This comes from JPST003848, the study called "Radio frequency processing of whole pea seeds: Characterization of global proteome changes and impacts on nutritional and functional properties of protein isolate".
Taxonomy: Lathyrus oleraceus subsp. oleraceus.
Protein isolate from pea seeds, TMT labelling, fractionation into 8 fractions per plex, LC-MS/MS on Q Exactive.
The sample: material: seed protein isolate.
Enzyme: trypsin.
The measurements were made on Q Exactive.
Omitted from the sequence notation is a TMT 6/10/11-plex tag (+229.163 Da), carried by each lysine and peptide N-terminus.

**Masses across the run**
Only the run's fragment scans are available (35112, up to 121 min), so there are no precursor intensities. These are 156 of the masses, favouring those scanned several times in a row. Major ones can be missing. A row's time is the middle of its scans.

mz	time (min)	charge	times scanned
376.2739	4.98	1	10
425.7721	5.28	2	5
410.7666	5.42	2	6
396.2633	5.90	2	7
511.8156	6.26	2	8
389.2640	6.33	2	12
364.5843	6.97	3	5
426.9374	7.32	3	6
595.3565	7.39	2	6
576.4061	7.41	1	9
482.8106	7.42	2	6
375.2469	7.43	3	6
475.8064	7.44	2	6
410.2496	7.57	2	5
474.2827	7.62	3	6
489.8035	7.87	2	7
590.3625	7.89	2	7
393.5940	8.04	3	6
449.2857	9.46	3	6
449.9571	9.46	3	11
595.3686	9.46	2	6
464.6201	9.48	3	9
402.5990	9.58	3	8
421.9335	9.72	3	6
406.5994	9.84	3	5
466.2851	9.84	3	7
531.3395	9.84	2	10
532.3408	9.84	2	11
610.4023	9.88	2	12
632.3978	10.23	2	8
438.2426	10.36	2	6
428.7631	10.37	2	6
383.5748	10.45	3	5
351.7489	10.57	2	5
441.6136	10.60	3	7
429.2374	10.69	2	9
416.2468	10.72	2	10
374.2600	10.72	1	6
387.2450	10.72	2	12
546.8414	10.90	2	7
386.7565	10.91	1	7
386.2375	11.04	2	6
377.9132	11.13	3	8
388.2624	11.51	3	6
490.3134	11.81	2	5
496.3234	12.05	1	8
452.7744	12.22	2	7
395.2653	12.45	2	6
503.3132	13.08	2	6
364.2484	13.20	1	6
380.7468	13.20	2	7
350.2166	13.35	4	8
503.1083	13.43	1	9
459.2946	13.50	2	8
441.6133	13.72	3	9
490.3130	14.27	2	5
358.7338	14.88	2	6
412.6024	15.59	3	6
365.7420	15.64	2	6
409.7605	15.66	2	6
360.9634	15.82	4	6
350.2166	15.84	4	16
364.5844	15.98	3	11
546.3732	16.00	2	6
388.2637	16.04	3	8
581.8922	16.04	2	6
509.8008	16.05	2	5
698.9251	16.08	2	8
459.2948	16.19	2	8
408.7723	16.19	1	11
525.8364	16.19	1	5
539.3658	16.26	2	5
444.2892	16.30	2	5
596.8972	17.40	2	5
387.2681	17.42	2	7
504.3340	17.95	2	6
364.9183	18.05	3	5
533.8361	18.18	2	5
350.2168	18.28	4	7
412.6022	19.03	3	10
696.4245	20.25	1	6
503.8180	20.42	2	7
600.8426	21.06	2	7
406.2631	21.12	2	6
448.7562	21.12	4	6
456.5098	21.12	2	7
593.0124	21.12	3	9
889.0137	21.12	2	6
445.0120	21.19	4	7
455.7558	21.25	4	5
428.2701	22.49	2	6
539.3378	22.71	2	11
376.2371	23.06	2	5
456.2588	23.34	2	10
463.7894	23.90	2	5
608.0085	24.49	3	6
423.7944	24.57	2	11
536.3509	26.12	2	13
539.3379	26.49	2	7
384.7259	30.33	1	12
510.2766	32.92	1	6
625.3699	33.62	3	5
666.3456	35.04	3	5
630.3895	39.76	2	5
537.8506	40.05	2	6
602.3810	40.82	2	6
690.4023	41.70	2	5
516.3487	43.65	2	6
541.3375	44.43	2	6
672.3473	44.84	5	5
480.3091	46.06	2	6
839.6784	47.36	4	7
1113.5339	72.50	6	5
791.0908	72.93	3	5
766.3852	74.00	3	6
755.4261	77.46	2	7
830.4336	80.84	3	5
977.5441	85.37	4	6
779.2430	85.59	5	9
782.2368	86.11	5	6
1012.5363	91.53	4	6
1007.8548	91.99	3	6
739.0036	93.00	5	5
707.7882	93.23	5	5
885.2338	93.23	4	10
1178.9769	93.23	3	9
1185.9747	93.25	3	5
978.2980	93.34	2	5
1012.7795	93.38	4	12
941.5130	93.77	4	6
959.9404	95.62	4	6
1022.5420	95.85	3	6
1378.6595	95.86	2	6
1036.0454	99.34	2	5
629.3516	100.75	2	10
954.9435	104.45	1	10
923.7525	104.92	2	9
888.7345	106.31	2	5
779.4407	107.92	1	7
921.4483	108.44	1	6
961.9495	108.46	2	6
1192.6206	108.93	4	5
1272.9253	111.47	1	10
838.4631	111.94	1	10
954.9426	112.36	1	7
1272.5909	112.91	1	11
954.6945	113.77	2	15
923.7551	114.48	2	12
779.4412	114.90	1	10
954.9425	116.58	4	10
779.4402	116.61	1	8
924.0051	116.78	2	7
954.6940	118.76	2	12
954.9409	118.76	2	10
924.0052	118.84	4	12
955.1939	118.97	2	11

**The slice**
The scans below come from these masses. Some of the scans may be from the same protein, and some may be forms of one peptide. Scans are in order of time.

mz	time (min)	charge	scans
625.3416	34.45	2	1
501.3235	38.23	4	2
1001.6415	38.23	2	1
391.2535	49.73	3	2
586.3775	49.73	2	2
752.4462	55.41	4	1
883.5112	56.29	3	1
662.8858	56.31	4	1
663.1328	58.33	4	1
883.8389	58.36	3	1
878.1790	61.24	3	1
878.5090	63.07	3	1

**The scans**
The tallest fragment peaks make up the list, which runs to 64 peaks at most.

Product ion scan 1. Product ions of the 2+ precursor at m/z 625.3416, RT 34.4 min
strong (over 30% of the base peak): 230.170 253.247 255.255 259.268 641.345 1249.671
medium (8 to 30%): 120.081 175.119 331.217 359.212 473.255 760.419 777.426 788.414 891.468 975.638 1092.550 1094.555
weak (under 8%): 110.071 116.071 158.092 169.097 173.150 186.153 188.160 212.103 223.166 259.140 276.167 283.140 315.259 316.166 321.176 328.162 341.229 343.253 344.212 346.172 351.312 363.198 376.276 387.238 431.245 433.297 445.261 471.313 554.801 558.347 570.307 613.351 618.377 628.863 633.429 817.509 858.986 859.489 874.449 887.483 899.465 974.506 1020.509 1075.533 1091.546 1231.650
Call: ENPAFVSTR
Estimated confidence: very strong, 99%
Source protein: 18.1 kDa class I heat shock protein (HSP18.1, P19243)
Fragment annotation: 1249.671 (precursor); 230.170 (intact tag); 641.345 (b4); 175.119 (y1); 473.255 (b2); 788.414 (b5); 777.426 (y7); 359.212 (b1); 891.468 (y8); 760.419 (a5); 331.217 (a1); 120.081 (imm. F); 859.489 (a6); 158.092 (y1-NH3); 316.166 (internal PAF); 887.483 (b6); 445.261 (a2); 570.307 (b3); 276.167 (y2); 613.351 (a4); 346.172 (y3-NH3); 259.140 (y2-NH3); 874.449 (y8-NH3); 283.140 (internal NPA); 363.198 (y3); 974.506 (b7)

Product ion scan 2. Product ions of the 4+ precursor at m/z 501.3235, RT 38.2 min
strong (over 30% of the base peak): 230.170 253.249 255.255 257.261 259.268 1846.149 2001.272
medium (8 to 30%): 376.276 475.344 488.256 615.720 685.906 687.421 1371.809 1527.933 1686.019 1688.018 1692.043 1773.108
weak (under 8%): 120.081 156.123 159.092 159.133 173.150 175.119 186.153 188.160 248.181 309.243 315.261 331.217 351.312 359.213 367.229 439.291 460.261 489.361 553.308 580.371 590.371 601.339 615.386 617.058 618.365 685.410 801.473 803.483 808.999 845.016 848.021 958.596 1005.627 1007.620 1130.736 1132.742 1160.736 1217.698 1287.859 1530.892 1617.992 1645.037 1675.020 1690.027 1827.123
Call: EEIKKPDVK
Estimated confidence: strong, 90%
Source protein: a variant or close relative of 18.1 kDa class I heat shock protein (HSP18.1, P19243)
Fragment annotation: 230.170 (intact tag); 1527.933 (b7); 475.344 (y2); 687.421 (y4); 376.276 (y1); 488.256 (b2); 359.213 (b1); 331.217 (a1); 958.596 (b4); 601.339 (b3); 460.261 (a2); 590.371 (y3); 439.291 (b5 3+)

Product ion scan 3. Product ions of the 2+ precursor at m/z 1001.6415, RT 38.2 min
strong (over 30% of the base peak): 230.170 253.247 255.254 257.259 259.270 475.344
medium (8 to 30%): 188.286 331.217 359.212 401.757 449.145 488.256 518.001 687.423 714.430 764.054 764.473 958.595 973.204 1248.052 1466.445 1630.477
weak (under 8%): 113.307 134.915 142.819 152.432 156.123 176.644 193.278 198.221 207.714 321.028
The same neutral mass as scan 2, at another charge and at about the same time. Shared peaks include that scan's b1, b2, b4, y2 and y4.
Call: EEIKKPDVK
Estimated confidence: very strong, 98%
Source protein: a variant or close relative of 18.1 kDa class I heat shock protein (HSP18.1, P19243)
Fragment annotation: 230.170 (intact tag); 475.344 (y2); 764.473 (b7 2+); 958.595 (b4); 331.217 (a1); 687.423 (y4); 488.256 (b2); 359.212 (b1)

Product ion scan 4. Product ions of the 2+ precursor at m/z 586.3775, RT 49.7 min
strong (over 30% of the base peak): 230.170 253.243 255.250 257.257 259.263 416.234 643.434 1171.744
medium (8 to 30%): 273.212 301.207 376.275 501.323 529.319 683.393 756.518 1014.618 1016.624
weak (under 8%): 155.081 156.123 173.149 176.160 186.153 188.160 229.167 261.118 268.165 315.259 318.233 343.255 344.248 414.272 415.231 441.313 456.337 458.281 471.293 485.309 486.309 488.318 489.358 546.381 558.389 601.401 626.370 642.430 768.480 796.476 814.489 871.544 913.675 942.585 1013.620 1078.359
Call: ADLPGLK
Estimated confidence: weak, 50%
Runners-up: ADIPGLK, weak, 50%
These differ only by I and L, which have the same mass.
Source protein: 18.1 kDa class I heat shock protein (HSP18.1, P19243)
Fragment annotation (top candidate): 416.234 (b2); 643.434 (y4); 1171.744 (precursor); 230.170 (intact tag); 529.319 (b3); 376.275 (y1); 756.518 (y5); 273.212 (a1); 501.323 (a3); 301.207 (b1); 683.393 (b5); 546.381 (y3); 796.476 (b6); 489.358 (y2); 871.544 (y6); 768.480 (a6); 626.370 (b4); 268.165 (internal LPG)

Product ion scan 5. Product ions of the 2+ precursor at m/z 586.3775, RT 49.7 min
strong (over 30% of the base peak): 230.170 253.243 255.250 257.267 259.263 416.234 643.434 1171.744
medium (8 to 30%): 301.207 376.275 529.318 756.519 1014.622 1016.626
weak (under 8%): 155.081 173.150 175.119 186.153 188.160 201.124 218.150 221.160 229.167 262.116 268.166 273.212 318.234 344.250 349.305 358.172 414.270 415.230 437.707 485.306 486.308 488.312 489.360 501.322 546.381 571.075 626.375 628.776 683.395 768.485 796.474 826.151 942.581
Call: ADLPGLK
Estimated confidence: weak, 50%
Runners-up: ADIPGLK, weak, 50%
These differ only by I and L, which have the same mass.
Source protein: 18.1 kDa class I heat shock protein (HSP18.1, P19243)
Fragment annotation (top candidate): 416.234 (b2); 643.434 (y4); 230.170 (intact tag); 1171.744 (precursor); 529.318 (b3); 376.275 (y1); 756.519 (y5); 301.207 (b1); 273.212 (a1); 546.381 (y3); 683.395 (b5); 501.322 (a3); 489.360 (y2); 768.485 (a6); 626.375 (b4); 155.081 (internal PG); 268.166 (internal LPG); 796.474 (b6)

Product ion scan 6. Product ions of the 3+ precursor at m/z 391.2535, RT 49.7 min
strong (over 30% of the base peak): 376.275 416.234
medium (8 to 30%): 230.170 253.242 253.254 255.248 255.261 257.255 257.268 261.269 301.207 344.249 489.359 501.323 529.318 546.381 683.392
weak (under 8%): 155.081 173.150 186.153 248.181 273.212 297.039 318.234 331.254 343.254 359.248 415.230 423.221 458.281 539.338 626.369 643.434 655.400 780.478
Call: ADLPGLK
Estimated confidence: weak, 50%
Runners-up: ADIPGLK, weak, 50%
These differ only by I and L, which have the same mass.
Source protein: 18.1 kDa class I heat shock protein (HSP18.1, P19243)
Fragment annotation (top candidate): 416.234 (b2); 376.275 (y1); 546.381 (y3); 529.318 (b3); 230.170 (intact tag); 489.359 (y2); 501.323 (a3); 301.207 (b1); 683.392 (b5); 155.081 (internal PG); 626.369 (b4); 273.212 (a1); 643.434 (y4); 359.248 (y1-NH3); 655.400 (a5)

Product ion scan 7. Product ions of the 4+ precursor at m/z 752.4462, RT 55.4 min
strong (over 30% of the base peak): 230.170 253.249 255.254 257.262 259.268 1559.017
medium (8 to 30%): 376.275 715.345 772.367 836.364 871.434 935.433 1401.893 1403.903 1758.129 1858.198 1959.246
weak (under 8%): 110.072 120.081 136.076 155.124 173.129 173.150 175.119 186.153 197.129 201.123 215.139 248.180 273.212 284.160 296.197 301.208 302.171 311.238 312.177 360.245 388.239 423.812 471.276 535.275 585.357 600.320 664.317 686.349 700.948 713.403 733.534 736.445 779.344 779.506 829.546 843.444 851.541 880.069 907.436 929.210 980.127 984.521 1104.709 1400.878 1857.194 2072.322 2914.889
Call: ASM(ox)EN(deam)GVLTVTVPKEEIKK
Estimated confidence: very strong, 99%
Source protein: 18.1 kDa class I heat shock protein (HSP18.1, P19243)
Fragment annotation: 1559.017 (y7); 230.170 (intact tag); 836.364 (b6); 772.367 (b6-CH4SO); 715.345 (b5-CH4SO); 935.433 (b7); 1959.246 (y11); 871.434 (b7-CH4SO); 376.275 (y1); 1858.198 (y10); 779.344 (b5); 600.320 (b4-CH4SO); 388.239 (b2); 301.208 (b1); 984.521 (b8-CH4SO); 1104.709 (y5); 273.212 (a1); 907.436 (a7); 284.160 (internal TVT-H2O); 2072.322 (y12); 880.069 (y9 2+); 664.317 (b4); 829.546 (y8 2+); 736.445 (precursor-CH4SO 4+); 535.275 (b3); 302.171 (internal TVT); 713.403 (internal PKEE); 733.534 (y2); 980.127 (y11 2+); 471.276 (b3-CH4SO); 360.245 (a2); 423.812 (y3 2+)

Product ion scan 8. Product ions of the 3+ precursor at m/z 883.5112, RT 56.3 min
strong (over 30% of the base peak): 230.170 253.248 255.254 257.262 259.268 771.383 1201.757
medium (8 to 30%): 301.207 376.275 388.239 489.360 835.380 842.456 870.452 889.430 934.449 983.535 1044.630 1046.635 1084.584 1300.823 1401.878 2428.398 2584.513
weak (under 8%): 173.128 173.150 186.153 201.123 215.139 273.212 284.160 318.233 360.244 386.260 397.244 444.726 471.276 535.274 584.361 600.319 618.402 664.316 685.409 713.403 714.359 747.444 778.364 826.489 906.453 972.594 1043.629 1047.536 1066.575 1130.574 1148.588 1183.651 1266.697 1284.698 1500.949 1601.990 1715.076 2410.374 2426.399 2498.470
Compared with scan 7, this peptide measures about 358.24 Da lighter. Recurring here: scan 7's b1, b2, b3, b4 and y1.
Call: ASM(ox)ENGVLTVTVPKEEIK
Estimated confidence: very strong, 99%
Source protein: 18.1 kDa class I heat shock protein (HSP18.1, P19243)
Fragment annotation: 1201.757 (y6); 230.170 (intact tag); 771.383 (b6-CH4SO); 835.380 (b6); 870.452 (b7-CH4SO); 934.449 (b7); 376.275 (y1); 1300.823 (y7); 983.535 (b8-CH4SO); 1401.878 (y8); 301.207 (b1); 1084.584 (b9-CH4SO); 489.360 (y2); 388.239 (b2); 273.212 (a1); 618.402 (y3); 600.319 (b4-CH4SO); 713.403 (internal PKEE); 360.244 (a2); 1500.949 (y9); 747.444 (y4); 714.359 (b5-CH4SO); 1715.076 (y11); 906.453 (a7); 471.276 (b3-CH4SO); 826.489 (internal PKEEI); 1601.990 (y10); 584.361 (internal PKE); 1148.588 (b9); 664.316 (b4); 1130.574 (b9-H2O); 1047.536 (b8); 1284.698 (b11-CH4SO); 1183.651 (b10-CH4SO); 778.364 (b5); 535.274 (b3); 397.244 (internal VTVP)

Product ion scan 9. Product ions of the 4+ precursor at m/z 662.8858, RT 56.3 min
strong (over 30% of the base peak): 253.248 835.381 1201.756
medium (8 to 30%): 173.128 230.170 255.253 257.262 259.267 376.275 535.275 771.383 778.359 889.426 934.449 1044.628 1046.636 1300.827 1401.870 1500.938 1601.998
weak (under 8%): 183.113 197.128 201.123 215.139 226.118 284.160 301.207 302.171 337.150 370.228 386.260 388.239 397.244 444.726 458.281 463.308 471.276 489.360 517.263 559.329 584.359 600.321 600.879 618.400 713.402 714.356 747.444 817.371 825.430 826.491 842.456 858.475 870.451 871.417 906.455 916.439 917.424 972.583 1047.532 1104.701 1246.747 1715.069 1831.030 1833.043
Same neutral mass as scan 8, in a different charge state and at about the same time. Recurring here: that scan's y3, y4, y6, y7, y8, y9, y10 and y11.
Call: ASM(ox)ENGVLTVTVPKEEIK
Estimated confidence: very strong, 99%
Source protein: 18.1 kDa class I heat shock protein (HSP18.1, P19243)
Fragment annotation: 1201.756 (y6); 835.381 (b6); 771.383 (b6-CH4SO); 1401.870 (y8); 230.170 (intact tag); 934.449 (b7); 1300.827 (y7); 376.275 (y1); 1601.998 (y10); 535.275 (b3); 778.359 (b5); 173.128 (internal TV-CO); 1500.938 (y9); 388.239 (b2); 714.356 (b5-CH4SO); 870.451 (b7-CH4SO); 489.360 (y2); 1715.069 (y11); 201.123 (internal TV); 284.160 (internal TVT-H2O); 817.371 (b6-H2O); 713.402 (internal PKEE); 906.455 (a7); 301.207 (b1); 1104.701 (y5); 747.444 (y4); 600.321 (b4-CH4SO); 215.139 (internal LT); 471.276 (b3-CH4SO); 618.400 (y3); 197.128 (internal VP); 917.424 (b7-NH3); 916.439 (b7-H2O); 517.263 (b3-H2O); 826.491 (internal PKEEI); 302.171 (internal TVT); 397.244 (internal VTVP); 1047.532 (b8); 370.228 (b2-H2O); 584.359 (internal PKE); 183.113 (internal TV-H2O)

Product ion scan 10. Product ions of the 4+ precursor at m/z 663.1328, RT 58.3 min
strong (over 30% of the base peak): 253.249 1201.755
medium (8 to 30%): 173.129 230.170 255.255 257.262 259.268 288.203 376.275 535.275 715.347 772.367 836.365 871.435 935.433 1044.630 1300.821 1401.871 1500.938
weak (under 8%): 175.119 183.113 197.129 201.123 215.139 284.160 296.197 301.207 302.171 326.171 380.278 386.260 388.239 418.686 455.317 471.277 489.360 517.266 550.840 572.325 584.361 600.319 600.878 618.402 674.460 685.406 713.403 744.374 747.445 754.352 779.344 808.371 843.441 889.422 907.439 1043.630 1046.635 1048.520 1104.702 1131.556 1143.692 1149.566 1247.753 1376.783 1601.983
Compared with scan 9, the neutral mass is about 0.99 Da heavier. Recurring here: that scan's y3, y4, y5, y6, y7, y8, y9 and y10. Moved by the same mass: that scan's b5 to 779.344, b6 to 836.365, b7 to 935.433, b8 to 1048.520.
Call: ASM(ox)EN(deam)GVLTVTVPKEEIK
Estimated confidence: strong, 95%
Source protein: 18.1 kDa class I heat shock protein (HSP18.1, P19243)
Fragment annotation: 1201.755 (y6); 836.365 (b6); 1401.871 (y8); 230.170 (intact tag); 935.433 (b7); 772.367 (b6-CH4SO); 376.275 (y1); 871.435 (b7-CH4SO); 173.129 (internal TV-CO); 1300.821 (y7); 715.347 (b5-CH4SO); 535.275 (b3); 1500.938 (y9); 1601.983 (y10); 907.439 (a7); 388.239 (b2); 201.123 (internal TV); 489.360 (y2); 779.344 (b5); 284.160 (internal TVT-H2O); 301.207 (b1); 713.403 (internal PKEE); 600.319 (b4-CH4SO); 747.445 (y4); 618.402 (y3); 215.139 (internal LT); 1104.702 (y5); 302.171 (internal TVT); 584.361 (internal PKE); 197.129 (internal VP); 471.277 (b3-CH4SO); 808.371 (a6); 517.266 (b3-H2O); 1131.556 (b9-H2O); 183.113 (internal TV-H2O); 455.317 (internal PK); 1149.566 (b9); 1048.520 (b8)

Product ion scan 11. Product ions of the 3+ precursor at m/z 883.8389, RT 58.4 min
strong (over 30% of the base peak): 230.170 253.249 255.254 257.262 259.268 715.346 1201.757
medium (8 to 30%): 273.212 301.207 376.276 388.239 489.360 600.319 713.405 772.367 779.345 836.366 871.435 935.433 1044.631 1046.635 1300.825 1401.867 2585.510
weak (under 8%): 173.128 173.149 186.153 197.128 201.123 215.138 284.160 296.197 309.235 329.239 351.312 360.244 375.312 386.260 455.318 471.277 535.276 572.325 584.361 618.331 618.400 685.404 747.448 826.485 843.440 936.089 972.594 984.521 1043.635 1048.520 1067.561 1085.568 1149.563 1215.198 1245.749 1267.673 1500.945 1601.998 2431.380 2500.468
Same neutral mass as scan 10, at another charge and at about the same time. Shared peaks include that scan's y2, y3, y4, y6, y7, y8, y9 and y10.
Call: ASM(ox)EN(deam)GVLTVTVPKEEIK
Estimated confidence: very strong, 98%
Source protein: 18.1 kDa class I heat shock protein (HSP18.1, P19243)
Fragment annotation: 1201.757 (y6); 230.170 (intact tag); 715.346 (b5-CH4SO); 376.276 (y1); 871.435 (b7-CH4SO); 772.367 (b6-CH4SO); 1401.867 (y8); 1300.825 (y7); 301.207 (b1); 713.405 (internal PKEE); 600.319 (b4-CH4SO); 935.433 (b7); 836.366 (b6); 489.360 (y2); 388.239 (b2); 273.212 (a1); 779.345 (b5); 984.521 (b8-CH4SO); 1500.945 (y9); 360.244 (a2); 618.400 (y3); 1601.998 (y10); 747.448 (y4); 826.485 (internal PKEEI); 471.277 (b3-CH4SO); 1048.520 (b8); 936.089 (y13 2+); 1149.563 (b9); 584.361 (internal PKE); 535.276 (b3); 1085.568 (b9-CH4SO)

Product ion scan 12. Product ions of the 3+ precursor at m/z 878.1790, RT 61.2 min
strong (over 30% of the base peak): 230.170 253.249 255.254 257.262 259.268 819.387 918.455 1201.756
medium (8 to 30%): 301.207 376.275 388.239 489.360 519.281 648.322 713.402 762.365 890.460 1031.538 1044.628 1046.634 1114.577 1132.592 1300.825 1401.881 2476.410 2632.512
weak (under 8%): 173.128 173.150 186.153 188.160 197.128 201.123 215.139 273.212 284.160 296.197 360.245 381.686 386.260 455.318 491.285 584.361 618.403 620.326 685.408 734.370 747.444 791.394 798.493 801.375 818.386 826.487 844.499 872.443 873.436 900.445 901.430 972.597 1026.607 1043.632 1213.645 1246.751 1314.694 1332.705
Against scan 8, this peptide measures about 16.00 Da lighter. The peaks in common include that scan's b2, y1, y2, y3, y4, y6, y7 and y8. Shifted by that mass: that scan's b3 to 519.281, b4 to 648.322, b5 to 762.365, b6 to 819.387, b7 to 918.455.
Call: ASMENGVLTVTVPKEEIK
Estimated confidence: very strong, 98%
Source protein: 18.1 kDa class I heat shock protein (HSP18.1, P19243)
Fragment annotation: 1201.756 (y6); 819.387 (b6); 918.455 (b7); 230.170 (intact tag); 890.460 (a7); 648.322 (b4); 1031.538 (b8); 376.275 (y1); 388.239 (b2); 2632.512 (precursor); 1132.592 (b9); 762.365 (b5); 301.207 (b1); 519.281 (b3); 713.402 (internal PKEE); 1114.577 (b9-H2O); 1300.825 (y7); 489.360 (y2); 1401.881 (y8); 618.403 (y3); 273.212 (a1); 747.444 (y4); 1314.694 (b11-H2O); 1332.705 (b11); 826.487 (internal PKEEI); 620.326 (a4); 491.285 (a3); 901.430 (b7-NH3); 201.123 (internal TV); 173.128 (internal TV-CO); 584.361 (internal PKE); 801.375 (b6-H2O); 1213.645 (b10-H2O); 900.445 (b7-H2O); 360.245 (a2); 791.394 (a6); 197.128 (internal VP); 215.139 (internal LT); 734.370 (a5); 455.318 (internal PK)

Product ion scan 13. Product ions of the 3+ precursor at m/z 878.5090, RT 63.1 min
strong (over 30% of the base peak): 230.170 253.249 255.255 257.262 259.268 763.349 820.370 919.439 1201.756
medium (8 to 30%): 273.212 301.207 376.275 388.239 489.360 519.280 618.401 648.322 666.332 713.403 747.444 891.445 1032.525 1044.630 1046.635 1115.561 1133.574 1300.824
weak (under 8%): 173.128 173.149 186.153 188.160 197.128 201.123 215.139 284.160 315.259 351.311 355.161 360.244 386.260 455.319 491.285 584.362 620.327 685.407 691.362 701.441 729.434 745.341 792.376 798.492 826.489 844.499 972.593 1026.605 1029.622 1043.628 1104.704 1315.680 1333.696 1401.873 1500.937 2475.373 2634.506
Compared with scan 12, the neutral mass is about 0.99 Da heavier. The peaks in common include that scan's b4, y1, y2, y3, y4, y6, y7 and y8. Moved by the same mass: that scan's b5 to 763.349, b6 to 820.370, b7 to 919.439, b8 to 1032.525, b9 to 1133.574.
Call: ASMEN(deam)GVLTVTVPKEEIK
Estimated confidence: very strong, 99%
Source protein: 18.1 kDa class I heat shock protein (HSP18.1, P19243)
Fragment annotation: 1201.756 (y6); 230.170 (intact tag); 763.349 (b5); 820.370 (b6); 919.439 (b7); 648.322 (b4); 376.275 (y1); 1032.525 (b8); 388.239 (b2); 1115.561 (b9-H2O); 301.207 (b1); 519.280 (b3); 891.445 (a7); 489.360 (y2); 1133.574 (b9); 713.403 (internal PKEE); 1300.824 (y7); 273.212 (a1); 618.401 (y3); 747.444 (y4); 620.327 (a4); 1401.873 (y8); 1315.680 (b11-H2O); 584.362 (internal PKE); 491.285 (a3); 826.489 (internal PKEEI); 173.128 (internal TV-CO); 215.139 (internal LT); 701.441 (y8 2+); 360.244 (a2); 201.123 (internal TV); 455.319 (internal PK); 1104.704 (y5); 729.434 (y4-H2O); 792.376 (a6); 1333.696 (b11); 197.128 (internal VP); 745.341 (b5-H2O); 1500.937 (y9)

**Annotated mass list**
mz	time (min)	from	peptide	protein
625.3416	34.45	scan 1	ENPAFVSTR	HSP18.1
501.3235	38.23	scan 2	EEIKKPDVK	a variant or close relative of HSP18.1
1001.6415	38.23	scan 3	EEIKKPDVK	a variant or close relative of HSP18.1
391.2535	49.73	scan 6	ADLPGLK (I or L uncertain)	HSP18.1
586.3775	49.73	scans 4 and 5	ADLPGLK (I or L uncertain)	HSP18.1
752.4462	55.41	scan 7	ASM(ox)EN(deam)GVLTVTVPKEEIKK	HSP18.1
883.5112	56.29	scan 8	ASM(ox)ENGVLTVTVPKEEIK	HSP18.1
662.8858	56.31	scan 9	ASM(ox)ENGVLTVTVPKEEIK	HSP18.1
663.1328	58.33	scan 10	ASM(ox)EN(deam)GVLTVTVPKEEIK	HSP18.1
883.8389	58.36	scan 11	ASM(ox)EN(deam)GVLTVTVPKEEIK	HSP18.1
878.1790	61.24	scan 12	ASMENGVLTVTVPKEEIK	HSP18.1
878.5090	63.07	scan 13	ASMEN(deam)GVLTVTVPKEEIK	HSP18.1

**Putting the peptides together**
- Scans 1, 2, 3, 4, 5, 6, 7, 8, 9, 10, 11, 12 and 13: 5 peptides of 18.1 kDa class I heat shock protein (HSP18.1, P19243) or of its close relatives.